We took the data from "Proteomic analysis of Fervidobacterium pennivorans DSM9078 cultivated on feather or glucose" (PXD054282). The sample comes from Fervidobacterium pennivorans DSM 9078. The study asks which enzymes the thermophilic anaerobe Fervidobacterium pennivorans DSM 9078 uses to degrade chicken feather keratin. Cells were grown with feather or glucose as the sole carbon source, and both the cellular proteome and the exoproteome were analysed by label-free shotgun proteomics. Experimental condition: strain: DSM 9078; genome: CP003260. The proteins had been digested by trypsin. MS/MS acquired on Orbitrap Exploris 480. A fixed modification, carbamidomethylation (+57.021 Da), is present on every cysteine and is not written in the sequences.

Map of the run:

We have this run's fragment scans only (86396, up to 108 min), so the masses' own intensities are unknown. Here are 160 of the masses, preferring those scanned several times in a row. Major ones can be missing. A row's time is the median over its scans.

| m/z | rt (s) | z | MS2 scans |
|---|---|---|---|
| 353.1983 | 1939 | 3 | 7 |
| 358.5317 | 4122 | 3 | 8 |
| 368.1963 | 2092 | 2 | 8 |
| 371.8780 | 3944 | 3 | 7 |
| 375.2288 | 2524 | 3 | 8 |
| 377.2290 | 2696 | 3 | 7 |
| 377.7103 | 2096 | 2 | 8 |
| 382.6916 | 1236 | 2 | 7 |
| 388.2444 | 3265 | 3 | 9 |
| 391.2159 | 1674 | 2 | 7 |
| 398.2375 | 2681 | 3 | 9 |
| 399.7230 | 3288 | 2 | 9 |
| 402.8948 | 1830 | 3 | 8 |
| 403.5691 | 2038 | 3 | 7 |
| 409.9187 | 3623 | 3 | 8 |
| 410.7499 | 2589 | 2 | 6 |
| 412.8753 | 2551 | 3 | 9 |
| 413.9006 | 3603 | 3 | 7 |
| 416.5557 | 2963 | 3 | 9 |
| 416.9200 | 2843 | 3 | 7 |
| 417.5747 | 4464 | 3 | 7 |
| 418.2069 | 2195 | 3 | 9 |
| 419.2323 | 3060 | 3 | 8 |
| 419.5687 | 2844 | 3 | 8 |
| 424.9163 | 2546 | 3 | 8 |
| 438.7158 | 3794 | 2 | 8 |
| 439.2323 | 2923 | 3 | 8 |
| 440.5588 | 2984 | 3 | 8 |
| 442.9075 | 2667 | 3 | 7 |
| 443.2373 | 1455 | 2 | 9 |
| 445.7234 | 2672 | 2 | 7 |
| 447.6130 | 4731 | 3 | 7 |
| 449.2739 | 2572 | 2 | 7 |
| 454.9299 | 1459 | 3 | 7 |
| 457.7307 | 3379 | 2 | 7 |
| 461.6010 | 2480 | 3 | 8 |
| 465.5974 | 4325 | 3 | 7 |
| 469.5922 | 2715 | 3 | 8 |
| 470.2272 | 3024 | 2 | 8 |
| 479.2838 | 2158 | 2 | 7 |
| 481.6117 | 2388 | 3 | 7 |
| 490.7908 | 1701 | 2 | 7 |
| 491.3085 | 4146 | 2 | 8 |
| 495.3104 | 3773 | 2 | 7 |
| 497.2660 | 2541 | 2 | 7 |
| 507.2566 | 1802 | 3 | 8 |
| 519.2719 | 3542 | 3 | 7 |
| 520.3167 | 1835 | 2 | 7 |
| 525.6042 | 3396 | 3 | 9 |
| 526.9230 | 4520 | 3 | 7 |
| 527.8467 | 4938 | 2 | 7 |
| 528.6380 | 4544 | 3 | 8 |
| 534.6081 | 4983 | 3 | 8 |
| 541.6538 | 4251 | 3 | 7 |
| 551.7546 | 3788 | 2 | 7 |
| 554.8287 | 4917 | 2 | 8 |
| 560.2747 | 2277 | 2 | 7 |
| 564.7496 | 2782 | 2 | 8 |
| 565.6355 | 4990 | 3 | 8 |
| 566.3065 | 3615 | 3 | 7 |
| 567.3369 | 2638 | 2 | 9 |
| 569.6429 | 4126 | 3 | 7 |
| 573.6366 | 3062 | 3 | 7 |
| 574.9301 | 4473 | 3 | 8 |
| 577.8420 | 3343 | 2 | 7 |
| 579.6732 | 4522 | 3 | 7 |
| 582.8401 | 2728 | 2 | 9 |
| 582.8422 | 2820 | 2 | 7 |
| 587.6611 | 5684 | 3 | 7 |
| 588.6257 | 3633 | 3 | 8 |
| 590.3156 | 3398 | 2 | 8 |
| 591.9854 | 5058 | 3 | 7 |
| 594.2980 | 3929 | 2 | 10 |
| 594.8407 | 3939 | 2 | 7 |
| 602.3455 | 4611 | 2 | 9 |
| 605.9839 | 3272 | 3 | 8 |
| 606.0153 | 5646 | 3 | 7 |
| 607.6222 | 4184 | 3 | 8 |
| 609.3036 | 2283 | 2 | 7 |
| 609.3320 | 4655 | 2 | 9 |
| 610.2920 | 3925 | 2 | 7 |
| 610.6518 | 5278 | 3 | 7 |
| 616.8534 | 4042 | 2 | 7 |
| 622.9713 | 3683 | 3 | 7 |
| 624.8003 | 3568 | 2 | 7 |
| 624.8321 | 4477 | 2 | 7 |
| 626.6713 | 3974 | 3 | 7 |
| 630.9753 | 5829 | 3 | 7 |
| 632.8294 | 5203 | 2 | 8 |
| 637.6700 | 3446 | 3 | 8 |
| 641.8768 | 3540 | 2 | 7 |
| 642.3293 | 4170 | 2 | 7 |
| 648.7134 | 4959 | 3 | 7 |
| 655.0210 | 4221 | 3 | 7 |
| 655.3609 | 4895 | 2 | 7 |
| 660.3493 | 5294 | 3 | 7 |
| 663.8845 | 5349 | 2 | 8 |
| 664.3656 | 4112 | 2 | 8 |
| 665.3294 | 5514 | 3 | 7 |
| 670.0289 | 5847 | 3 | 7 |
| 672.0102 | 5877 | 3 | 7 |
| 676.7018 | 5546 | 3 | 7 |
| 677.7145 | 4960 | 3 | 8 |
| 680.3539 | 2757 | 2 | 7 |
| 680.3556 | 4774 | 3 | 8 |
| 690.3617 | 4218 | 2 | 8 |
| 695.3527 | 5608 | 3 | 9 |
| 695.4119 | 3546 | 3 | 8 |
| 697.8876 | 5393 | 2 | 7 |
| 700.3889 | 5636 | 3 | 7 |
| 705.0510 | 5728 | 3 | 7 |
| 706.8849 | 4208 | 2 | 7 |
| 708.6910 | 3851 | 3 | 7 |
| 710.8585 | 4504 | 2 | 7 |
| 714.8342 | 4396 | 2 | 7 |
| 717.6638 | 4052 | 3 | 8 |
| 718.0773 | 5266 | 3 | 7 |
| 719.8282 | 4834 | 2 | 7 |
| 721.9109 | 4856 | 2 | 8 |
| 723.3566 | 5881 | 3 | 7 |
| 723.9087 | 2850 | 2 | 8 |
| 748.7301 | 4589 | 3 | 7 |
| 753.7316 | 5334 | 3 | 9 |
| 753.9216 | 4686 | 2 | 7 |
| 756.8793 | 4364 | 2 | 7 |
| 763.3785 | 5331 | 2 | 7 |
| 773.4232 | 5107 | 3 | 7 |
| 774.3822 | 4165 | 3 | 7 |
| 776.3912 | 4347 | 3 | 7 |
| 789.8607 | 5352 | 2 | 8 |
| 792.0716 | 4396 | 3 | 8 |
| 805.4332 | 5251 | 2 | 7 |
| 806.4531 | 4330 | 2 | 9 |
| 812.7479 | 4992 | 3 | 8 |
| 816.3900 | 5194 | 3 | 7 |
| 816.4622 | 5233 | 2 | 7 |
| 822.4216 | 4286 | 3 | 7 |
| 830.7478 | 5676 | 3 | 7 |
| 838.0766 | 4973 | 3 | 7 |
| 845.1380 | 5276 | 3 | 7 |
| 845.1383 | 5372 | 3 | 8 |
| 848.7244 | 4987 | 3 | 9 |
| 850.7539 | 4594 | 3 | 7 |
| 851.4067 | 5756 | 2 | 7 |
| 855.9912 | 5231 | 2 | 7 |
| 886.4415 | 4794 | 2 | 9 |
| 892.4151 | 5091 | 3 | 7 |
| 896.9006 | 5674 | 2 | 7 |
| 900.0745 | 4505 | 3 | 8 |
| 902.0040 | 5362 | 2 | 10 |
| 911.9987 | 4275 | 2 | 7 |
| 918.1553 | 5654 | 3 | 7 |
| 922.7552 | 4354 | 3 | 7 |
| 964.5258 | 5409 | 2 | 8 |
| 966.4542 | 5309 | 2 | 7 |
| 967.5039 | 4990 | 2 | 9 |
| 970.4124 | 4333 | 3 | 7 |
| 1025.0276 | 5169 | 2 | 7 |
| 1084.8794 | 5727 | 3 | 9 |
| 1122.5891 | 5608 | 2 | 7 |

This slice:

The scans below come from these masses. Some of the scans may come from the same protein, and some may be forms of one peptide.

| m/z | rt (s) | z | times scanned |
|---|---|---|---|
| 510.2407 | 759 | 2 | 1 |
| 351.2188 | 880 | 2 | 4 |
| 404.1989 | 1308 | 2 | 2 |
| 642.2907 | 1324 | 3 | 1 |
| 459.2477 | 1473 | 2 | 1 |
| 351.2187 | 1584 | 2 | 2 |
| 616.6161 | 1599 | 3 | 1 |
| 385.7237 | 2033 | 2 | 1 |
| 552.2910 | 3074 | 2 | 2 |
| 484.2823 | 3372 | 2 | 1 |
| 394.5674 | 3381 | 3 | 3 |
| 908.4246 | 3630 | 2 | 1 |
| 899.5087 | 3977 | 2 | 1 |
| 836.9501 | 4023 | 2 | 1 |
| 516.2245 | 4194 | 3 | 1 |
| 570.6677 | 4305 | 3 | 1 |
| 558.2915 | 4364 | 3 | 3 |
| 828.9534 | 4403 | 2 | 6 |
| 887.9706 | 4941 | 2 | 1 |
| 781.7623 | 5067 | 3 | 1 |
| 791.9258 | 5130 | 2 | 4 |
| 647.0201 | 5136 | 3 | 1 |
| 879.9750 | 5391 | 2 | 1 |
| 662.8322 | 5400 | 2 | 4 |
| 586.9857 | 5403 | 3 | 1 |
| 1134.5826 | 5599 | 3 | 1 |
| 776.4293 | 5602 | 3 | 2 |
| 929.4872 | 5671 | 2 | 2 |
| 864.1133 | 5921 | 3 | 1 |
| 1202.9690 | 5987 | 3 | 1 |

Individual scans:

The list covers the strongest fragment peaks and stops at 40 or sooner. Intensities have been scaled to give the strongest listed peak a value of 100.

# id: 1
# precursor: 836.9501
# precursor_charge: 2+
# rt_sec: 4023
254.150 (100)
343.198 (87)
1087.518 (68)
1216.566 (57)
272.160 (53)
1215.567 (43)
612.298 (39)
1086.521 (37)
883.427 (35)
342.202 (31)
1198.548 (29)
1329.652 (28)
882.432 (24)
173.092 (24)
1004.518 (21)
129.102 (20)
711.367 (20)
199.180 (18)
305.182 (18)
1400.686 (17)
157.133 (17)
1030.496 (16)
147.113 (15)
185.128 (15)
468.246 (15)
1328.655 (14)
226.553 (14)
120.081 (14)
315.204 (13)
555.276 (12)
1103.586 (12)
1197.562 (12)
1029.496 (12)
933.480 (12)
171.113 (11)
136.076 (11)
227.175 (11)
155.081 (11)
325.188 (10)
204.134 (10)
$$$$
Labelled peaks: 147.113 is y1; 204.134 is y2; 933.480 is y9; 1004.518 is y10; 1103.586 is y11; 227.175 is b2; 342.202 is b3; 129.102 is y1-H2O; 199.180 is a2
Best hit: ILDVEVANQGVM(+15.99)IAGK
How sure: high, 90%
Protein: Acetamidase/formamidase (Ferpe_0150, H9U9W0)

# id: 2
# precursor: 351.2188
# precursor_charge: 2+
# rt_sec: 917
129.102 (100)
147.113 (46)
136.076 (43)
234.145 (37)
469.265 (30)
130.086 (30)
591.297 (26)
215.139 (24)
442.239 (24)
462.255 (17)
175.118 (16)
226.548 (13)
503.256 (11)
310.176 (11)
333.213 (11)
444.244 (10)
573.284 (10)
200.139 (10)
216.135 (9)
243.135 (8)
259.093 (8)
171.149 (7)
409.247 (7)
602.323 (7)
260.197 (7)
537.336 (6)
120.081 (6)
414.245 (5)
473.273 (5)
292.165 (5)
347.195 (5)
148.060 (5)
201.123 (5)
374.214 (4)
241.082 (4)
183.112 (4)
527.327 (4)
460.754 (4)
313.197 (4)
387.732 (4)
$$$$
Labelled peaks: -
Best hit: no reliable match

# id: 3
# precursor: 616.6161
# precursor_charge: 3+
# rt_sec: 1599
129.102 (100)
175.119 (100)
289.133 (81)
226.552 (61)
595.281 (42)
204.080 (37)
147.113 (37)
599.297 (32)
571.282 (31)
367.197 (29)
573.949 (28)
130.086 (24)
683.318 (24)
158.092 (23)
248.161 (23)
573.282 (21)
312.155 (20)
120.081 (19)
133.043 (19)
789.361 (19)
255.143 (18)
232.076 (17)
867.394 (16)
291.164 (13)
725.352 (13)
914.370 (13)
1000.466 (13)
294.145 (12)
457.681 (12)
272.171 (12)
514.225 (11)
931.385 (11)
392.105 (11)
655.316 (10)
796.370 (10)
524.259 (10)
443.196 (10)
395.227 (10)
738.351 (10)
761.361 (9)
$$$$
Labelled peaks: 147.113 is y1; 248.161 is y2; 395.227 is y3; 655.316 is y5; 931.385 is y7; 571.282 is b5; 789.361 is b7; 129.102 is y1-H2O; 130.086 is y1-NH3; 738.351 is y6-CH4SO; 867.394 is y7-CH4SO; 914.370 is y7-NH3; 457.681 is y7-NH3^2+; 725.352 is b7-CH4SO; 761.361 is a7; 595.281 is precursor-CH4SO^3+; 120.081 is imm(F)
Best hit: IRDADM(+15.99)AKEM(+15.99)MEFTK
How sure: high, 90%
Close rivals: IRDADM(+15.99)AKEMM(+15.99)EFTK [very low, 10%]
Localization is not certain.
Protein: Flagellin (Ferpe_1852, H9UEF9)

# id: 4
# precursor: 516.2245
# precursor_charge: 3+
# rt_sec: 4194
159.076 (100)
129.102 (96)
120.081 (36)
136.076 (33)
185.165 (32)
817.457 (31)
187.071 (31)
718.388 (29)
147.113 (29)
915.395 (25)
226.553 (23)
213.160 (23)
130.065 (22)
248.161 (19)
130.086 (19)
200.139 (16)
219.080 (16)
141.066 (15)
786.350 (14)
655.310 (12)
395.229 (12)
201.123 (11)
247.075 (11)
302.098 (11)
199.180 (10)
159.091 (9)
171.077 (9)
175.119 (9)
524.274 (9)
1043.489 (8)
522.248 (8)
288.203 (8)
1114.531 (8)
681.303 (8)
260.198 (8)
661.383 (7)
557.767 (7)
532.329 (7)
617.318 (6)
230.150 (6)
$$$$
Relative to scan 3, this peptide measures about 301.17 Da lighter. Shared peaks include scan 3's y1, y2, y3 and y5.
Labelled peaks: 147.113 is y1; 248.161 is y2; 395.229 is y3; 524.274 is y4; 655.310 is y5; 786.350 is y6; 915.395 is y7; 1043.489 is y8; 522.248 is y8^2+; 1114.531 is y9; 557.767 is y9^2+; 187.071 is b2; 302.098 is b3; 129.102 is y1-H2O; 130.086 is y1-NH3; 230.150 is y2-H2O; 159.076 is a2; 200.139 is int(AK); 219.080 is int(DM-CO); 247.075 is int(DM); 120.081 is imm(F)
Best hit: DADMAKEMMEFTK
How sure: very high, 99%
Protein: Flagellin (Ferpe_1852, H9UEF9)

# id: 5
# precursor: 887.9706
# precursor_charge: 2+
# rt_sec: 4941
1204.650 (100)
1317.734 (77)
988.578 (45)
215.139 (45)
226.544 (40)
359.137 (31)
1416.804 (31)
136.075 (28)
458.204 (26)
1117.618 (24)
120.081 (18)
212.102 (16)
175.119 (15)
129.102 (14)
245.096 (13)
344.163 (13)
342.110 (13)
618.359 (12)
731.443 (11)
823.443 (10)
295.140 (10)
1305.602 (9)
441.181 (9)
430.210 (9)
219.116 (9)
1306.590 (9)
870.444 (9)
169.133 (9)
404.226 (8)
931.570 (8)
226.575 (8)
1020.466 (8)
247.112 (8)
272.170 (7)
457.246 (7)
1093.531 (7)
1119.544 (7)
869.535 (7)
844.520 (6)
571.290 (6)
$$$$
Labelled peaks: 175.119 is y1; 404.226 is y4; 618.359 is y6; 731.443 is y7; 844.520 is y8; 988.578 is y10; 1117.618 is y11; 1204.650 is y12; 1317.734 is y13; 1416.804 is y14; 212.102 is b2; 359.137 is b3; 458.204 is b4; 571.290 is b5; 295.140 is b3-CH4SO; 342.110 is b3-NH3; 441.181 is b4-NH3; 430.210 is a4; 215.139 is int(LT); 219.116 is int(M(+15.99)V-CO); 245.096 is int(PM(+15.99)); 247.112 is int(M(+15.99)V); 344.163 is int(PM(+15.99)V); 457.246 is int(PM(+15.99)VI)
Best hit: NPM(+15.99)VISEGSLLTLASAR
How sure: very high, 99%
Protein: Acetamidase/formamidase (Ferpe_0150, H9U9W0)

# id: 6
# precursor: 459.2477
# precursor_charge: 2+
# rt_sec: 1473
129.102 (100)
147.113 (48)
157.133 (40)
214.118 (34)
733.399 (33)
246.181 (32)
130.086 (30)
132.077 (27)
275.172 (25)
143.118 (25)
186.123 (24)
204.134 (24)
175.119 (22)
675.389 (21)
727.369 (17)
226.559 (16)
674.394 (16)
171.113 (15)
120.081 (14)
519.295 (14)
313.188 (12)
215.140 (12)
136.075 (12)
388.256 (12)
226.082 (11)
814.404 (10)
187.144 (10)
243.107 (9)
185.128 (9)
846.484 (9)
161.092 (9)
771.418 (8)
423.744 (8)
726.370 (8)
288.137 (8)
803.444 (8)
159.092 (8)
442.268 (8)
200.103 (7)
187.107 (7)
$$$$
Labelled peaks: 147.113 is y1; 204.134 is y2; 275.172 is y3; 388.256 is y4; 519.295 is y5; 675.389 is y7; 803.444 is y8; 243.107 is b2; 129.102 is y1-H2O; 130.086 is y1-NH3; 186.123 is y2-H2O; 187.107 is y2-NH3; 226.082 is b2-NH3; 288.137 is int(GVM)
Best hit: NQGVMIAGK
How sure: very high, 99%
Protein: Acetamidase/formamidase (Ferpe_0150, H9U9W0)

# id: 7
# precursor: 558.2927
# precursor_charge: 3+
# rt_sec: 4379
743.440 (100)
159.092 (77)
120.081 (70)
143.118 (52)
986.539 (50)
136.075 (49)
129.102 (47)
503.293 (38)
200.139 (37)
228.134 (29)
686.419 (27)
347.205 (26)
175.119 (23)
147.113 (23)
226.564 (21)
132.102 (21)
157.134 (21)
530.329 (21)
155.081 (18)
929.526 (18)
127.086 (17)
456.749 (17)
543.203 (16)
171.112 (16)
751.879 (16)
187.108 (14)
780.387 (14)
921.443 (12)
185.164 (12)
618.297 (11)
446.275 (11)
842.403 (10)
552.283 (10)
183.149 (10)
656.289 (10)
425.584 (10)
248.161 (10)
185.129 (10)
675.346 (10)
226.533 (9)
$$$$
Labelled peaks: 147.113 is y1; 248.161 is y2; 921.443 is y7; 618.297 is y10^2+; 751.879 is y13^2+; 171.112 is b2; 228.134 is b3; 129.102 is y1-H2O; 143.118 is a2; 200.139 is a3; 552.283 is precursor-H2O^3+; 120.081 is imm(F); 136.075 is imm(Y)
Best hit: GLGPLGEKFESFYTK
How sure: high, 90%
Protein: Acetamidase/formamidase (Ferpe_0150, H9U9W0)

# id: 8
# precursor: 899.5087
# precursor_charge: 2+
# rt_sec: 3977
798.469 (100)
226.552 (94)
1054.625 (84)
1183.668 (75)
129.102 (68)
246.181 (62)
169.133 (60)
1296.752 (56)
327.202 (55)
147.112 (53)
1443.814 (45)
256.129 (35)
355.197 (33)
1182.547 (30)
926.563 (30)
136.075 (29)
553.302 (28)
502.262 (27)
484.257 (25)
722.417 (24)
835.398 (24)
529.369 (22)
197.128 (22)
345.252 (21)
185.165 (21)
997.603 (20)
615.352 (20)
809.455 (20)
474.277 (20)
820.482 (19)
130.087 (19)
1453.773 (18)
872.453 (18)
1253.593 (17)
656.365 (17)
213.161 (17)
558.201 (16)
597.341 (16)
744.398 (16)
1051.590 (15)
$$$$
Labelled peaks: 147.112 is y1; 246.181 is y2; 345.252 is y3; 529.369 is y5; 798.469 is y8; 926.563 is y9; 997.603 is y10; 1054.625 is y11; 1183.668 is y12; 1296.752 is y13; 1443.814 is y14; 722.417 is y14^2+; 820.482 is y16^2+; 256.129 is b3; 355.197 is b4; 502.262 is b5; 615.352 is b6; 744.398 is b7; 872.453 is b9; 1453.773 is b15; 129.102 is y1-H2O; 130.087 is y1-NH3; 484.257 is b5-H2O; 597.341 is b6-H2O; 327.202 is a4; 169.133 is int(PV-CO); 185.165 is int(LV-CO); 197.128 is int(PV); 213.161 is int(LV)
Best hit: TGPVFLEGAKPGDALVVK
How sure: very high, 99%
Protein: Acetamidase/formamidase (Ferpe_0150, H9U9W0)

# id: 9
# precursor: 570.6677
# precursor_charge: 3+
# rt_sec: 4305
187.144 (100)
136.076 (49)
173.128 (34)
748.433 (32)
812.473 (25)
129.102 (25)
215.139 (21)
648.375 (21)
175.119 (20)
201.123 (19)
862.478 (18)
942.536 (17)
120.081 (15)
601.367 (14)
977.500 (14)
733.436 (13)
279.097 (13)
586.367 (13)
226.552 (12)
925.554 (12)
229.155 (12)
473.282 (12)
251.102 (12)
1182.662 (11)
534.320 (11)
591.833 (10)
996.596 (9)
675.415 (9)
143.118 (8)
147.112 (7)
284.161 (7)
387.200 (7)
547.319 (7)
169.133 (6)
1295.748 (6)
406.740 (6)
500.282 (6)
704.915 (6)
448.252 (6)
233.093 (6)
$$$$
Labelled peaks: 175.119 is y1; 448.252 is y4; 547.319 is y5; 675.415 is y6; 812.473 is y7; 406.740 is y7^2+; 925.554 is y8; 996.596 is y9; 534.320 is y10^2+; 1182.662 is y11; 591.833 is y11^2+; 1295.748 is y12; 648.375 is y12^2+; 704.915 is y13^2+; 748.433 is y14^2+; 215.139 is b2; 284.161 is b3-H2O; 187.144 is a2; 173.128 is int(IS-CO); 201.123 is int(IS)
Best hit: TISIIDAAIHKVSSVR
How sure: very high, 99%
Protein: Flagellin (Ferpe_1852, H9UEF9)

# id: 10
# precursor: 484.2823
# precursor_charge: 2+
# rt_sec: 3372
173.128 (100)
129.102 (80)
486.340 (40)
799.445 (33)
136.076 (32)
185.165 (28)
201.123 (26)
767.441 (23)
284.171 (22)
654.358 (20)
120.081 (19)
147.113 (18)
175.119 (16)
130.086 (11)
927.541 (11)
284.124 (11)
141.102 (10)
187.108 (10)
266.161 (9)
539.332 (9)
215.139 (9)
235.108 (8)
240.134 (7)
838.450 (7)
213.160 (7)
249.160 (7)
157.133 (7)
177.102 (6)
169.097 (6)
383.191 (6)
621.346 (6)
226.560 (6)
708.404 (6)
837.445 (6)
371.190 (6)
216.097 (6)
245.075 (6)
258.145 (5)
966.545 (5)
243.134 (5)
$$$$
Labelled peaks: 147.113 is y1; 284.171 is y2; 539.332 is y5; 654.358 is y6; 767.441 is y7; 201.123 is b2; 129.102 is y1-H2O; 130.086 is y1-NH3; 266.161 is y2-H2O; 173.128 is a2; 371.190 is int(IDAA)
Best hit: SIIDAAIHK
How sure: very high, 99%
Protein: Flagellin (Ferpe_1852, H9UEF9)

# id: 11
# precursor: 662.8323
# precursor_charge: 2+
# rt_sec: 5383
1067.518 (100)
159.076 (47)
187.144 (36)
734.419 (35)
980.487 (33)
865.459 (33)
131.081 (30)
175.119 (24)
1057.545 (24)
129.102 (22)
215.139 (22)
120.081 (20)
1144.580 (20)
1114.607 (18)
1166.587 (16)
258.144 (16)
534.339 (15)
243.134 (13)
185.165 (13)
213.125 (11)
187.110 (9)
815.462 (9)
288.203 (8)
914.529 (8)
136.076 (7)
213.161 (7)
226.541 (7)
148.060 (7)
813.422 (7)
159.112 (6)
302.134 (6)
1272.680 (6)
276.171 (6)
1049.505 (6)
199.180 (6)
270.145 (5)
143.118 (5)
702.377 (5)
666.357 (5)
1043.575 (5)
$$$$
Labelled peaks: 175.119 is y1; 288.203 is y2; 534.339 is y4; 734.419 is y6; 865.459 is y7; 980.487 is y8; 1067.518 is y9; 1166.587 is y10; 159.076 is b2; 258.144 is b3; 1049.505 is y9-H2O; 131.081 is a2; 159.112 is int(VS-CO); 185.165 is int(VL-CO); 187.110 is int(VS); 213.161 is int(VL); 302.134 is int(VSD); 120.081 is imm(F)
Best hit: SAVSDMAEFVLR
How sure: very high, 99%
Protein: Acetamidase/formamidase (Ferpe_0150, H9U9W0)
Likely interfering peptide: TLLEIFKSPFFEAYKR (3+), giving 215.139 is b2; 666.357 is y5; 813.422 is y6; 1057.545 is y8; 1144.580 is y9; 1272.680 is y10

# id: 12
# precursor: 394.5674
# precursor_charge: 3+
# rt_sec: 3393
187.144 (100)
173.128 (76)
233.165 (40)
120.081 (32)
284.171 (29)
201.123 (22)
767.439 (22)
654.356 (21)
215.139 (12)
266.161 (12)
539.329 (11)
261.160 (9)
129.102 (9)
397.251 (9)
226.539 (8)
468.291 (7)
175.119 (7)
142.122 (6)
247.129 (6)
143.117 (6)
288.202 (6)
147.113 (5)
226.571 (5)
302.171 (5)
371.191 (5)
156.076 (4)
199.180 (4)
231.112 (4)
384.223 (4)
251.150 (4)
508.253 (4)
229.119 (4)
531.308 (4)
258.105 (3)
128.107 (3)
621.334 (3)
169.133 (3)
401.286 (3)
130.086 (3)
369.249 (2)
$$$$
Compared with scan 10, this peptide measures about 214.13 Da heavier. The peaks in common include that scan's y1, y2, y5, y6 and y7.
Labelled peaks: 147.113 is y1; 284.171 is y2; 397.251 is y3; 468.291 is y4; 539.329 is y5; 654.356 is y6; 767.439 is y7; 384.223 is y7^2+; 215.139 is b2; 302.171 is b3; 129.102 is y1-H2O; 130.086 is y1-NH3; 266.161 is y2-H2O; 187.144 is a2; 173.128 is int(IS-CO); 201.123 is int(IS); 229.119 is int(ID); 251.150 is int(IH); 371.191 is int(IDAA)
Best hit: TISIIDAAIHK
How sure: very high, 99%
Protein: Flagellin (Ferpe_1852, H9UEF9)

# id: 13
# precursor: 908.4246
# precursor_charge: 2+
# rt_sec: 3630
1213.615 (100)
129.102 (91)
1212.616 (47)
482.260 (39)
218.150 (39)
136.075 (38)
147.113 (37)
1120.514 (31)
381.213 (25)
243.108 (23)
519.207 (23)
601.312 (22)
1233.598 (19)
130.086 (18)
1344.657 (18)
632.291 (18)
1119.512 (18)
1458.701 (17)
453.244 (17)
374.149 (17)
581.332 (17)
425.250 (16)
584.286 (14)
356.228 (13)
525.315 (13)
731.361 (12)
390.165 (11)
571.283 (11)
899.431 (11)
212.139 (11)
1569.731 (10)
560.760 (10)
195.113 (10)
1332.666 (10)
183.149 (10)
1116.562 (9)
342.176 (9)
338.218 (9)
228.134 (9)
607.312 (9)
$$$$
Labelled peaks: 147.113 is y1; 571.283 is b5; 129.102 is y1-H2O; 130.086 is y1-NH3; 899.431 is precursor-H2O^2+
Best hit: IRDADMAKEMMEFTK
How sure: low, 60%
Close rivals: something unlisted [low, 40%]
Protein: Flagellin (Ferpe_1852, H9UEF9), if the peptide is right
Likely interfering peptide: KVQNMPYEEIVTYAK (2+), giving 218.150 is y2; 356.228 is b3; 381.213 is y3; 482.260 is y4; 581.332 is y5; 601.312 is b5; 1119.512 is b9; 1212.616 is y10

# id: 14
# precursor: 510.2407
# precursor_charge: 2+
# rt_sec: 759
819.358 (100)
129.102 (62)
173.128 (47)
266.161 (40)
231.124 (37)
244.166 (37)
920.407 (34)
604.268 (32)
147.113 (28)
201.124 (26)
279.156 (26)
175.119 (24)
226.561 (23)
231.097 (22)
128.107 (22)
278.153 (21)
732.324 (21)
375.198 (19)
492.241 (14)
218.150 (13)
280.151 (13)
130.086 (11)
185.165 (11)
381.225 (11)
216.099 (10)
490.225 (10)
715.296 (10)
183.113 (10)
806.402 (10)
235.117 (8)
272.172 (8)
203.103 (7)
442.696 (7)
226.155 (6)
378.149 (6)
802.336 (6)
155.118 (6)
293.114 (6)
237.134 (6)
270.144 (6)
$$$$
Labelled peaks: 175.119 is y1; 375.198 is y3; 490.225 is y4; 604.268 is y5; 732.324 is y6; 819.358 is y7; 920.407 is y8; 201.124 is b2; 715.296 is y6-NH3; 802.336 is y7-NH3; 183.113 is b2-H2O; 270.144 is b3-H2O; 173.128 is a2; 216.099 is int(SQ)
Best hit: VTSQNDAER
How sure: very high, 99%
Protein: Flagellin (Ferpe_1852, H9UEF9)

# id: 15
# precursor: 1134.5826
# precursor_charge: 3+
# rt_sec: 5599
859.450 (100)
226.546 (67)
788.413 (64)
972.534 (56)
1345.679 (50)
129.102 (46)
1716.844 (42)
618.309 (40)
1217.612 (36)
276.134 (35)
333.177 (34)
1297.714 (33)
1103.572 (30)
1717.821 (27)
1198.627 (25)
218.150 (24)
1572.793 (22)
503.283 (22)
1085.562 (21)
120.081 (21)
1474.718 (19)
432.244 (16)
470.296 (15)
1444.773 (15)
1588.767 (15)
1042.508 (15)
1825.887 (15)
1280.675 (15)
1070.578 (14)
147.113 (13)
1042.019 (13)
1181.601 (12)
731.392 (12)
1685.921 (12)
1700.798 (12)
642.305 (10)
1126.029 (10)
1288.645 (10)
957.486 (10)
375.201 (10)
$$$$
Labelled peaks: 147.113 is y1; 218.150 is y2; 333.177 is y3; 432.244 is y4; 503.283 is y5; 618.309 is y6; 731.392 is y7; 788.413 is y8; 859.450 is y9; 972.534 is y10; 1103.572 is y11; 1217.612 is y12; 1288.645 is y13; 1345.679 is y14; 1474.718 is y15; 1588.767 is y16; 1716.844 is y18; 470.296 is b4; 957.486 is b9; 1085.562 is b10; 1198.627 is b11; 1297.714 is b12; 1444.773 is b13; 1685.921 is b15; 129.102 is y1-H2O; 1181.601 is b11-NH3; 1280.675 is b12-NH3; 276.134 is int(FQ); 375.201 is int(VFQ); 120.081 is imm(F)
Best hit: VEKINTTGNQLVFQIGANEGANMIAGIDAVDAK
How sure: very high, 99%
Protein: Flagellin (Ferpe_1852, H9UEF9)

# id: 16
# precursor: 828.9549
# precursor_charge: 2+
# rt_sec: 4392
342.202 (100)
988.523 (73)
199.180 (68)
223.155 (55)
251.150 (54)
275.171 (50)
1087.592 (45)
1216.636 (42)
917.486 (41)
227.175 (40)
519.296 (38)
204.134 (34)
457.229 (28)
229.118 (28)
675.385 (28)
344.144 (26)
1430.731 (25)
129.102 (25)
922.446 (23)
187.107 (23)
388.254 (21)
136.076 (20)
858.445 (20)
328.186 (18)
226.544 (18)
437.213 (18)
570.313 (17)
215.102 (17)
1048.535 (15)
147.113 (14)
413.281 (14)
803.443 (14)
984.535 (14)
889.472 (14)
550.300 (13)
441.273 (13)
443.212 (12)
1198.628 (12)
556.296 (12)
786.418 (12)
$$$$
Against scan 1, this peptide measures about 15.99 Da lighter. Shared peaks include that scan's b2, b3, y1 and y2. Moved by the same mass: that scan's y9 to 917.486, y10 to 988.523, y11 to 1087.592.
Labelled peaks: 147.113 is y1; 204.134 is y2; 275.171 is y3; 388.254 is y4; 519.296 is y5; 675.385 is y7; 803.443 is y8; 917.486 is y9; 988.523 is y10; 1087.592 is y11; 1216.636 is y12; 1430.731 is y14; 227.175 is b2; 342.202 is b3; 441.273 is b4; 570.313 is b5; 129.102 is y1-H2O; 187.107 is y2-NH3; 786.418 is y8-NH3; 1198.628 is y12-H2O; 199.180 is a2; 215.102 is int(DV); 229.118 is int(LD); 328.186 is int(LDV); 344.144 is int(DVE); 443.212 is int(DVEV); 457.229 is int(LDVE)
Best hit: ILDVEVANQGVMIAGK
How sure: very high, 99%
Protein: Acetamidase/formamidase (Ferpe_0150, H9U9W0)

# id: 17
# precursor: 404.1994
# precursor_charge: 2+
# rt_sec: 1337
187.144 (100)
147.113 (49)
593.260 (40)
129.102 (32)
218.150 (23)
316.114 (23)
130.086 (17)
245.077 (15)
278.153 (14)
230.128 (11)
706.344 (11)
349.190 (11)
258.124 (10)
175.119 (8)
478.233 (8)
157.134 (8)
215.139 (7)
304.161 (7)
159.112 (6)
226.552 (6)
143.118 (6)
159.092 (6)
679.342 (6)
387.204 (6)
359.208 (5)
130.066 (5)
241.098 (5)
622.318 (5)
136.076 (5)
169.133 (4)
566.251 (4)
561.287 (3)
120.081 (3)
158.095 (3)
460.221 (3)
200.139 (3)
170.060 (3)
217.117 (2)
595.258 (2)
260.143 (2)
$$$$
Labelled peaks: 147.113 is y1; 278.153 is y2; 349.190 is y3; 478.233 is y4; 593.260 is y5; 706.344 is y6; 215.139 is b2; 129.102 is y1-H2O; 130.086 is y1-NH3; 260.143 is y2-H2O; 460.221 is y4-H2O; 187.144 is a2; 245.077 is int(DE); 316.114 is int(DEA)
Best hit: TLDEAMK
How sure: very high, 99%
Protein: Acetamidase/formamidase (Ferpe_0150, H9U9W0)

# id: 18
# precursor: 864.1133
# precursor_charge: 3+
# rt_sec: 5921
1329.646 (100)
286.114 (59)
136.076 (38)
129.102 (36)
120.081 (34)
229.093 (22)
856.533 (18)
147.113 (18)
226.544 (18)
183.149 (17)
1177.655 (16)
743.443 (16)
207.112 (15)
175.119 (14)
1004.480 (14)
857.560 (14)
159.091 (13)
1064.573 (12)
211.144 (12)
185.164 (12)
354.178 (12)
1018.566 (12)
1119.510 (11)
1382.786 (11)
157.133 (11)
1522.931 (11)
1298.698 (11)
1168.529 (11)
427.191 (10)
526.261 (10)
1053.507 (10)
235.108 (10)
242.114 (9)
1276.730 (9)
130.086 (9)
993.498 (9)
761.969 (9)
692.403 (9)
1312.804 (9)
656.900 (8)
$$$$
Labelled peaks: 175.119 is y1; 1298.698 is y12; 120.081 is imm(F)
Best hit: NRFDISQFGGGLPLEEVIDTGVAR
How sure: low, 60%
Close rivals: something unlisted [low, 40%]
Protein: Flagellin (Ferpe_1852, H9UEF9), if the peptide is right

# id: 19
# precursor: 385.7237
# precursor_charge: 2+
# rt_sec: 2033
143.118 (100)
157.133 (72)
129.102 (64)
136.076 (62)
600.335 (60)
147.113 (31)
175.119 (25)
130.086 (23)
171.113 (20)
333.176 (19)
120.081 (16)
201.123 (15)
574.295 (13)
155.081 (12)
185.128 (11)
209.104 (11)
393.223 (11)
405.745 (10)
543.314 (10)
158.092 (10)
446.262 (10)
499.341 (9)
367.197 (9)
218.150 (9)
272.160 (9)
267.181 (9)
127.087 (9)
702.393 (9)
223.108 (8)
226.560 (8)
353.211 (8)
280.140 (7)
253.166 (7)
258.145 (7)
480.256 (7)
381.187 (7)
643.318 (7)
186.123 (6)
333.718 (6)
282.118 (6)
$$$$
Labelled peaks: 147.113 is y1; 333.176 is y3; 446.262 is y4; 543.314 is y5; 272.160 is y5^2+; 600.335 is y6; 171.113 is b2; 129.102 is y1-H2O; 130.086 is y1-NH3; 258.145 is y2-H2O; 143.118 is a2
Best hit: GLGPLGEK
How sure: very high, 99%
Protein: Acetamidase/formamidase (Ferpe_0150, H9U9W0)

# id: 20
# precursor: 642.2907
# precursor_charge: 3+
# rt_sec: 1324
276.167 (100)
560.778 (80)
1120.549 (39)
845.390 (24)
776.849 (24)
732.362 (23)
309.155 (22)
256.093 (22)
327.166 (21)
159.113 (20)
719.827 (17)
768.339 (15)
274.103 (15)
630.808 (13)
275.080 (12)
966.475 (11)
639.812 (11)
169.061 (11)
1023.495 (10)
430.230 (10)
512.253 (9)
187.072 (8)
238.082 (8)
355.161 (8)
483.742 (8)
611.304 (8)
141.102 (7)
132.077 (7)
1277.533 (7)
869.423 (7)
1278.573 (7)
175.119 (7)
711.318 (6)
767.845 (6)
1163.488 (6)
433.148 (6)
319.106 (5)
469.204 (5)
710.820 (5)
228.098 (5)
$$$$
Labelled peaks: 175.119 is y1; 276.167 is y2; 732.362 is y7; 869.423 is y8; 966.475 is y9; 483.742 is y9^2+; 1023.495 is y10; 512.253 is y10^2+; 1120.549 is y11; 560.778 is y11^2+; 611.304 is y12^2+; 639.812 is y13^2+; 719.827 is y14^2+; 776.849 is y15^2+; 187.072 is b2; 274.103 is b3; 767.845 is b16^2+; 630.808 is y13-H2O^2+; 710.820 is y14-H2O^2+; 711.318 is y14-NH3^2+; 768.339 is y15-NH3^2+; 169.061 is b2-H2O; 256.093 is b3-H2O; 355.161 is b4-H2O; 469.204 is b5-H2O; 275.080 is int(NC); 319.106 is int(CGT); 433.148 is int(NCGT)
Best hit: EGSVNCGTPGPHGGNLDTR
How sure: very high, 99%
Protein: Acetamidase/formamidase (Ferpe_0150, H9U9W0)

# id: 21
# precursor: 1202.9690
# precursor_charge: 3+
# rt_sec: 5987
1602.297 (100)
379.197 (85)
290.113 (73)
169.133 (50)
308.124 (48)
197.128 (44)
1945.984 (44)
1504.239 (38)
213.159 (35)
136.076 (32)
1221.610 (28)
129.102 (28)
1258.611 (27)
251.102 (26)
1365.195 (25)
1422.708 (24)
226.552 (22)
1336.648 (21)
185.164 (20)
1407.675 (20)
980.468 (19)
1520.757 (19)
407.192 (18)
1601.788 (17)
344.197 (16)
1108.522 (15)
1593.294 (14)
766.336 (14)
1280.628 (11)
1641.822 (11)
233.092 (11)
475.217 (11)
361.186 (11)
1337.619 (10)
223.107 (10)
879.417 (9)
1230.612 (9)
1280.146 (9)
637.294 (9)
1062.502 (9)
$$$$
Labelled peaks: 213.159 is b2; 129.102 is y1-H2O; 1258.611 is y13-H2O; 185.164 is a2
Best hit: VILPVFVEGGLLALGDLHALMGDGEVCGTGIEVAGK
How sure: low, 60%
Close rivals: something unlisted [low, 40%]
Protein: Acetamidase/formamidase (Ferpe_0150, H9U9W0), if the peptide is right
Likely interfering peptide: YSGVPVYNGLTDLFHPTQVLADLQTIEEEFGR (3+), giving 251.102 is b2; 308.124 is b3; 407.192 is b4; 637.294 is y5; 766.336 is y6; 879.417 is y7; 980.468 is y8; 1108.522 is y9; 1221.610 is y10; 1407.675 is y12; 1520.757 is y13; 1945.984 is y17

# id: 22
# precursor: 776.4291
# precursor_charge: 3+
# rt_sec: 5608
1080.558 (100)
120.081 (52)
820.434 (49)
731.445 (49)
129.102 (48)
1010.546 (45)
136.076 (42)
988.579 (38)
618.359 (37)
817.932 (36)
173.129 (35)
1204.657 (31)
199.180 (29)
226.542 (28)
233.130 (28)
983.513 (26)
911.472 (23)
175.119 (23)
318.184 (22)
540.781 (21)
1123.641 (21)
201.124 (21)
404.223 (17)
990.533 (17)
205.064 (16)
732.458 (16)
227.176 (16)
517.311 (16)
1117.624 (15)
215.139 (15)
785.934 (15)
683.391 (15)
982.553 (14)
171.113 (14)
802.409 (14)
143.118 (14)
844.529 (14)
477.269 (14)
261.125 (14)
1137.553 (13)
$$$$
Compared with scan 5, the neutral mass is about 552.34 Da heavier. Shared peaks include that scan's y1, y4, y6, y7, y8, y10, y11 and y12. Shifted by that mass: scan 5's b3 to 911.472 (b8 here), b4 to 1010.546 (b9 here), b5 to 1123.641 (b10 here).
Labelled peaks: 175.119 is y1; 404.223 is y4; 517.311 is y5; 618.359 is y6; 731.445 is y7; 844.529 is y8; 988.579 is y10; 1117.624 is y11; 1204.657 is y12; 171.113 is b2; 683.391 is b6; 911.472 is b8; 1010.546 is b9; 1123.641 is b10; 143.118 is a2; 982.553 is a9
Best hit: GLELRNPMVISEGSLLTLASAR
How sure: very high, 99%
Protein: Acetamidase/formamidase (Ferpe_0150, H9U9W0)

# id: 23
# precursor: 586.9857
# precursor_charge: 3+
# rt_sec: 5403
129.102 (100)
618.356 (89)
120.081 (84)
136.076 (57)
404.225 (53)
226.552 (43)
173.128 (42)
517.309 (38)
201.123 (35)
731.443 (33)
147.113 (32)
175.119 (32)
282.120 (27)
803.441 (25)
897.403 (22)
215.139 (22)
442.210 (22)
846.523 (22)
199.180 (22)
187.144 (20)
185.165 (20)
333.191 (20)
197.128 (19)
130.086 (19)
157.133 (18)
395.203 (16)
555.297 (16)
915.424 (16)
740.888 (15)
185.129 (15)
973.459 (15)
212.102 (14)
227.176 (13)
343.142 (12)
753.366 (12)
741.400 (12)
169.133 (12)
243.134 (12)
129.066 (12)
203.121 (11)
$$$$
Against scan 5, this peptide measures about 15.99 Da lighter. The peaks in common include scan 5's b2, y1, y4, y6 and y7. Moved by the same mass: scan 5's b3 to 343.142, b4 to 442.210, b5 to 555.297.
Labelled peaks: 175.119 is y1; 333.191 is y3; 404.225 is y4; 517.309 is y5; 618.356 is y6; 731.443 is y7; 212.102 is b2; 343.142 is b3; 442.210 is b4; 555.297 is b5; 915.424 is b9; 753.366 is b7-H2O; 897.403 is b9-H2O
Best hit: NPMVISEGSLLTLASAR
How sure: very high, 99%
Protein: Acetamidase/formamidase (Ferpe_0150, H9U9W0)

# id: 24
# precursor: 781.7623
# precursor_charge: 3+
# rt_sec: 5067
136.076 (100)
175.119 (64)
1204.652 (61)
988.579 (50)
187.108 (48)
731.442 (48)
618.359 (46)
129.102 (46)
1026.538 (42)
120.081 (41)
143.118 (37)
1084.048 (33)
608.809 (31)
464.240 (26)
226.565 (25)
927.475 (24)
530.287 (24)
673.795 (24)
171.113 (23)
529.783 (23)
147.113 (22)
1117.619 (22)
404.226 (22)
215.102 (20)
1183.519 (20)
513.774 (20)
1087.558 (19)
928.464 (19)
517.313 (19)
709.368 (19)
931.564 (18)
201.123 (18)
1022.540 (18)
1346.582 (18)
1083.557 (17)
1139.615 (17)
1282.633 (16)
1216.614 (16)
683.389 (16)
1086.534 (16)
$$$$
Against scan 22, this peptide measures about 16.00 Da heavier. The peaks in common include scan 22's y1, y4, y5, y6, y7, y10, y11 and y12. Moved by the same mass: scan 22's b8 to 927.475, b9 to 1026.538, b10 to 1139.615.
Labelled peaks: 175.119 is y1; 404.226 is y4; 517.313 is y5; 618.359 is y6; 731.442 is y7; 931.564 is y9; 988.579 is y10; 1117.619 is y11; 1204.652 is y12; 171.113 is b2; 683.389 is b6; 927.475 is b8; 464.240 is b8^2+; 1026.538 is b9; 513.774 is b9^2+; 1139.615 is b10; 143.118 is a2; 201.123 is int(IS)
Best hit: GLELRNPM(+15.99)VISEGSLLTLASAR
How sure: very high, 99%
Protein: Acetamidase/formamidase (Ferpe_0150, H9U9W0)

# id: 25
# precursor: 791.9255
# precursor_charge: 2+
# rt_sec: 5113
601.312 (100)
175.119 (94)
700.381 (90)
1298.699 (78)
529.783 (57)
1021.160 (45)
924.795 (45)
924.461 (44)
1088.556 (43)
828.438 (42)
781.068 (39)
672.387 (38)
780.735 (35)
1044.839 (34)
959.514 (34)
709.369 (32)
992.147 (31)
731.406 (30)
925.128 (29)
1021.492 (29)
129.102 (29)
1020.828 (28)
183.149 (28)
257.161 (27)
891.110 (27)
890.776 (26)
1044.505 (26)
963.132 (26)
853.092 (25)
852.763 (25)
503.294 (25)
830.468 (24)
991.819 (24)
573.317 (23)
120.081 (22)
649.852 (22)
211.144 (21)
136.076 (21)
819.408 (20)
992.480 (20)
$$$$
Labelled peaks: 175.119 is y1; 503.294 is y5; 731.406 is y7; 830.468 is y8; 959.514 is y9; 1088.556 is y10; 1298.699 is y12; 649.852 is y12^2+
Best hit: GGGLPLEEVIDTGVAR
How sure: high, 90%
Protein: Flagellin (Ferpe_1852, H9UEF9)

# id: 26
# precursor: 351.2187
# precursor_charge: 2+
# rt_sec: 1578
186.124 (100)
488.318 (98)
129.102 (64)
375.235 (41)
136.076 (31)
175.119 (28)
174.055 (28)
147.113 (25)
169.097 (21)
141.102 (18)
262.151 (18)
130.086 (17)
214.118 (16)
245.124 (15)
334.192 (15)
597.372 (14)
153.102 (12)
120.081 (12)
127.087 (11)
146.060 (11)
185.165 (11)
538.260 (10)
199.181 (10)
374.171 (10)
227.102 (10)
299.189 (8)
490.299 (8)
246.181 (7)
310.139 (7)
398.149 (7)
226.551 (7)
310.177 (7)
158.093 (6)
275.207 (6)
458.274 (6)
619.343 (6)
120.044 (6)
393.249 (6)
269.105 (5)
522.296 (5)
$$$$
Labelled peaks: 147.113 is y1; 129.102 is y1-H2O; 130.086 is y1-NH3; 186.124 is y2-H2O
Best hit: KAGAIGGK
How sure: low, 40%
Close rivals: something unlisted [low, 60%]
Protein: Dehydrogenase (ENT78_03475, A0A7V4KCF9), if the peptide is right

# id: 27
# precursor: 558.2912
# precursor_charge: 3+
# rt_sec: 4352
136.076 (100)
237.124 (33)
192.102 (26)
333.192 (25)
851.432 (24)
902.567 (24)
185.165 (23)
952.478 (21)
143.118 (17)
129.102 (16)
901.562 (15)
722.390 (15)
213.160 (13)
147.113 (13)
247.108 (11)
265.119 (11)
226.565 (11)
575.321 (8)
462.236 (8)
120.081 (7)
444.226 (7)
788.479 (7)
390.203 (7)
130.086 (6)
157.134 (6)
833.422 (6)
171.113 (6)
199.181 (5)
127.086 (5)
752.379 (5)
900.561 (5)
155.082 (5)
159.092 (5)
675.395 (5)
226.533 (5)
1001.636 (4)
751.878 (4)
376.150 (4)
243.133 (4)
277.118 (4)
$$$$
Same precursor as scan 7 and at about the same time. Recurring here: scan 7's b2, y1 and y13^2+.
Labelled peaks: 147.113 is y1; 751.878 is y13^2+; 171.113 is b2; 129.102 is y1-H2O; 130.086 is y1-NH3; 143.118 is a2; 120.081 is imm(F); 136.076 is imm(Y); 752.379 is y13^2+ isotope
Best hit: GLGPLGEKFESFYTK
How sure: low, 60%
Close rivals: something unlisted [low, 40%]
Protein: Acetamidase/formamidase (Ferpe_0150, H9U9W0), if the peptide is right
Likely interfering peptide: YTEFLEWK (2+), giving 265.119 is b2; 333.192 is y2; 462.236 is y3; 575.321 is y4; 722.390 is y5; 851.432 is y6; 952.478 is y7

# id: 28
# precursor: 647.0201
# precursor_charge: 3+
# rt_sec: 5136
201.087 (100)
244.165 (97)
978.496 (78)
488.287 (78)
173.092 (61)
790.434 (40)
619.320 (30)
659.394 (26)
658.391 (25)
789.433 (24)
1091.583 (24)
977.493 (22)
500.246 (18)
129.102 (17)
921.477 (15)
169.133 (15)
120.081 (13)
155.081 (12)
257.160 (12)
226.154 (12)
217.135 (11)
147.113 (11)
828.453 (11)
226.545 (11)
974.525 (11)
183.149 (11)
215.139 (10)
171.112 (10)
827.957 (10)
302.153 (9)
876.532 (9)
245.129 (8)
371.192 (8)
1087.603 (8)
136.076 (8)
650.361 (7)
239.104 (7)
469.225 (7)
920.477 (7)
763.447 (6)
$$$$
Labelled peaks: 147.113 is y1; 974.525 is y9; 1087.603 is y10; 827.957 is y15^2+; 129.102 is y1-H2O; 257.160 is y4-H2O^2+; 828.453 is y15^2+ isotope
Best hit: GGGLPLEEVIDTGVARVEK
How sure: low, 60%
Close rivals: something unlisted [low, 40%]
Protein: Flagellin (Ferpe_1852, H9UEF9), if the peptide is right

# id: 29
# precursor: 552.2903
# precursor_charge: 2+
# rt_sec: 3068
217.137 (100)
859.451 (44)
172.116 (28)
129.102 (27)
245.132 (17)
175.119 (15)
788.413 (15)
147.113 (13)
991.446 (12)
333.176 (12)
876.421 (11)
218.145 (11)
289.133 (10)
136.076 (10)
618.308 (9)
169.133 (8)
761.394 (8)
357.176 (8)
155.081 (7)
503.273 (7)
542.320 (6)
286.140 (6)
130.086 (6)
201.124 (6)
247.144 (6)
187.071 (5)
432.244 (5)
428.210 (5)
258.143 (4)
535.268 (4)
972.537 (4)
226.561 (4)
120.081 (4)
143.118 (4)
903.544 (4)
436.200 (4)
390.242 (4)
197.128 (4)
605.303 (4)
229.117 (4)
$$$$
Relative to scan 15, the neutral mass is about 2298.16 Da lighter. Shared peaks include that scan's y1, y3, y4, y6, y8, y9 and y10.
Labelled peaks: 147.113 is y1; 333.176 is y3; 432.244 is y4; 618.308 is y6; 788.413 is y8; 859.451 is y9; 972.537 is y10; 245.132 is b2; 129.102 is y1-H2O; 130.086 is y1-NH3; 201.124 is y2-NH3; 217.137 is a2; 187.071 is int(DA); 229.117 is int(ID); 286.140 is int(GID); 357.176 is int(AGID)
Best hit: MIAGIDAVDAK
How sure: very high, 99%
Protein: Flagellin (Ferpe_1852, H9UEF9)

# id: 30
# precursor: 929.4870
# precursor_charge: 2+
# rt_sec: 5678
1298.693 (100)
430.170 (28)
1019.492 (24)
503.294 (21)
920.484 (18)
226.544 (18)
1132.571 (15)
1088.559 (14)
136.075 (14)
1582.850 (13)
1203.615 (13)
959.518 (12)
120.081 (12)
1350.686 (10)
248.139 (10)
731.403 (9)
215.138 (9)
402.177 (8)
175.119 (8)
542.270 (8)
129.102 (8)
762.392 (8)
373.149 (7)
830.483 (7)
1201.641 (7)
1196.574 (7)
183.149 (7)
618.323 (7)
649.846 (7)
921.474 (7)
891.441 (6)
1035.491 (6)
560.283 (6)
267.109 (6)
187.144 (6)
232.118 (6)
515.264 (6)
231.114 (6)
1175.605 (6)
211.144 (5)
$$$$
Against scan 25, this peptide measures about 275.12 Da heavier. Recurring here: that scan's y1, y5, y7, y8, y9, y10, y12 and y12^2+.
Labelled peaks: 175.119 is y1; 503.294 is y5; 618.323 is y6; 731.403 is y7; 830.483 is y8; 959.518 is y9; 1088.559 is y10; 1201.641 is y11; 1298.693 is y12; 649.846 is y12^2+; 1582.850 is y16; 560.283 is b6; 373.149 is b4-NH3; 430.170 is b5-NH3; 542.270 is b6-H2O; 248.139 is a2; 920.484 is precursor-H2O^2+; 183.149 is int(LP-CO); 211.144 is int(LP); 120.081 is imm(F)
Best hit: QFGGGLPLEEVIDTGVAR
How sure: very high, 99%
Protein: Flagellin (Ferpe_1852, H9UEF9)

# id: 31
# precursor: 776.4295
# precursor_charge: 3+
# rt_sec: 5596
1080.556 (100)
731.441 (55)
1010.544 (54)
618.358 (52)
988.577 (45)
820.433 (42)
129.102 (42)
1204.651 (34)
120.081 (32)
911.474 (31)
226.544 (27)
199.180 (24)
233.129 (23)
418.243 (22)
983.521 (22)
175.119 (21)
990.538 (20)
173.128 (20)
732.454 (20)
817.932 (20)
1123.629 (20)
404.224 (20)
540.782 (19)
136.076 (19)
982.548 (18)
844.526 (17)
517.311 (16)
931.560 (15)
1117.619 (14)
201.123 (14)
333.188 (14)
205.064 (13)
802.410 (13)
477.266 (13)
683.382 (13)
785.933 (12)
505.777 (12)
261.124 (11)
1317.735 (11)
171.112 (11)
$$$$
The same precursor as scan 22 and at about the same time. Recurring here: scan 22's y4, y5, y6, y7, y8, y10, y11 and y12.
Labelled peaks: 175.119 is y1; 333.188 is y3; 404.224 is y4; 517.311 is y5; 618.358 is y6; 731.441 is y7; 844.526 is y8; 931.560 is y9; 988.577 is y10; 1117.619 is y11; 1204.651 is y12; 1317.735 is y13; 171.112 is b2; 683.382 is b6; 911.474 is b8; 1010.544 is b9; 505.777 is b9^2+; 1123.629 is b10; 982.548 is a9; 173.128 is int(IS-CO); 201.123 is int(IS)
Best hit: GLELRNPMVISEGSLLTLASAR
How sure: very high, 99%
Protein: Acetamidase/formamidase (Ferpe_0150, H9U9W0)

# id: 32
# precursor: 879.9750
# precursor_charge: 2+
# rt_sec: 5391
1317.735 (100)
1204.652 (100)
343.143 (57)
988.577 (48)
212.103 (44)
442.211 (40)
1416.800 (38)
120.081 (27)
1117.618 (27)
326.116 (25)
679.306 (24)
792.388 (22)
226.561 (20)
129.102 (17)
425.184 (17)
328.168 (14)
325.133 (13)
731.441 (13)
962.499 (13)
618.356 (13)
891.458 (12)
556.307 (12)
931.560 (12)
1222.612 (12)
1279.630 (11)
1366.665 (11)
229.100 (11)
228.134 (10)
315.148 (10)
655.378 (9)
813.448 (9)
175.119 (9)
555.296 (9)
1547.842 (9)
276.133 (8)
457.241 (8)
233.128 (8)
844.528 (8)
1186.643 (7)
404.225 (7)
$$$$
The same neutral mass as scan 23, in a different charge state and at about the same time. Shared peaks include scan 23's b2, b3, b4, b5, y1, y4, y6 and y7.
Labelled peaks: 175.119 is y1; 404.225 is y4; 618.356 is y6; 731.441 is y7; 844.528 is y8; 931.560 is y9; 988.577 is y10; 1117.618 is y11; 1204.652 is y12; 1317.735 is y13; 1416.800 is y14; 1547.842 is y15; 212.103 is b2; 343.143 is b3; 442.211 is b4; 555.296 is b5; 1186.643 is y12-H2O; 325.133 is b3-H2O; 326.116 is b3-NH3; 425.184 is b4-NH3; 315.148 is a3; 229.100 is int(PM); 328.168 is int(PMV)
Best hit: NPMVISEGSLLTLASAR
How sure: very high, 99%
Protein: Acetamidase/formamidase (Ferpe_0150, H9U9W0)

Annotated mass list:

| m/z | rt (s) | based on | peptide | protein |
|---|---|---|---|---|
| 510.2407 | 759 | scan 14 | VTSQNDAER | Flagellin (H9UEF9) |
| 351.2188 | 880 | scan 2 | unknown | - |
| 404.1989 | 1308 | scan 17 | TLDEAMK | Acetamidase/formamidase (H9U9W0) |
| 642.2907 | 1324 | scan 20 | EGSVNCGTPGPHGGNLDTR | Acetamidase/formamidase (H9U9W0) |
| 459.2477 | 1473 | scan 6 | NQGVMIAGK | Acetamidase/formamidase (H9U9W0) |
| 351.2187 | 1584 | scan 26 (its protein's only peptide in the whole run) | KAGAIGGK (only a guess) | Dehydrogenase (A0A7V4KCF9), if the peptide is right (rests on one peptide) |
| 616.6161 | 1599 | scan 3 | IRDADM(+15.99)AKEM(+15.99)MEFTK (site uncertain) | Flagellin (H9UEF9) |
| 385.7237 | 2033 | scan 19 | GLGPLGEK | Acetamidase/formamidase (H9U9W0) |
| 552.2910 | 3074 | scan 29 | MIAGIDAVDAK | Flagellin (H9UEF9) |
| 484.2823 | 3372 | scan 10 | SIIDAAIHK | Flagellin (H9UEF9) |
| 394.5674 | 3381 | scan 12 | TISIIDAAIHK | Flagellin (H9UEF9) |
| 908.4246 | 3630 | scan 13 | IRDADMAKEMMEFTK (uncertain) | Flagellin (H9UEF9), if the peptide is right |
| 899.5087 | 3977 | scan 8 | TGPVFLEGAKPGDALVVK | Acetamidase/formamidase (H9U9W0) |
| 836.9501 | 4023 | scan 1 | ILDVEVANQGVM(+15.99)IAGK | Acetamidase/formamidase (H9U9W0) |
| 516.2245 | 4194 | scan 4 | DADMAKEMMEFTK | Flagellin (H9UEF9) |
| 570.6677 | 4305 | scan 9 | TISIIDAAIHKVSSVR | Flagellin (H9UEF9) |
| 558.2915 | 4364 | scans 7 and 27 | GLGPLGEKFESFYTK | Acetamidase/formamidase (H9U9W0) |
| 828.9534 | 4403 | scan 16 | ILDVEVANQGVMIAGK | Acetamidase/formamidase (H9U9W0) |
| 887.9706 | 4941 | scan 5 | NPM(+15.99)VISEGSLLTLASAR | Acetamidase/formamidase (H9U9W0) |
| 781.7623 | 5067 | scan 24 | GLELRNPM(+15.99)VISEGSLLTLASAR | Acetamidase/formamidase (H9U9W0) |
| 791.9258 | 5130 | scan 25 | GGGLPLEEVIDTGVAR | Flagellin (H9UEF9) |
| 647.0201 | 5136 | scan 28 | GGGLPLEEVIDTGVARVEK (uncertain) | Flagellin (H9UEF9), if the peptide is right |
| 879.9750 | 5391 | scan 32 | NPMVISEGSLLTLASAR | Acetamidase/formamidase (H9U9W0) |
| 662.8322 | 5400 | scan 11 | SAVSDMAEFVLR | Acetamidase/formamidase (H9U9W0) |
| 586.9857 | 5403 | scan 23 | NPMVISEGSLLTLASAR | Acetamidase/formamidase (H9U9W0) |
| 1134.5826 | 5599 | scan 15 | VEKINTTGNQLVFQIGANEGANMIAGIDAVDAK | Flagellin (H9UEF9) |
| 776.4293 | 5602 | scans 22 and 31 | GLELRNPMVISEGSLLTLASAR | Acetamidase/formamidase (H9U9W0) |
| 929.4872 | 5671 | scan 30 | QFGGGLPLEEVIDTGVAR | Flagellin (H9UEF9) |
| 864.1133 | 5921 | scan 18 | NRFDISQFGGGLPLEEVIDTGVAR (uncertain) | Flagellin (H9UEF9), if the peptide is right |
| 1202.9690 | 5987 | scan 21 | VILPVFVEGGLLALGDLHALMGDGEVCGTGIEVAGK (uncertain) | Acetamidase/formamidase (H9U9W0), if the peptide is right |

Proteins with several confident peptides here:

- Scans 1, 5, 6, 7, 8, 11, 16, 17, 19, 20, 22, 23, 24, 31 and 32: 10 peptides of Acetamidase/formamidase (Ferpe_0150, H9U9W0). These scans cover residues 63-111, 142-160 and 213-253 of its 305 residues. Scans 21 and 27 may belong here too.
- Scans 3, 4, 9, 10, 12, 14, 15, 25, 29 and 30: 10 peptides of Flagellin (Ferpe_1852, H9UEF9). These scans cover residues 232-282, 293-317 and 348-362 of its 390 residues. Scans 13, 18 and 28 may belong here too.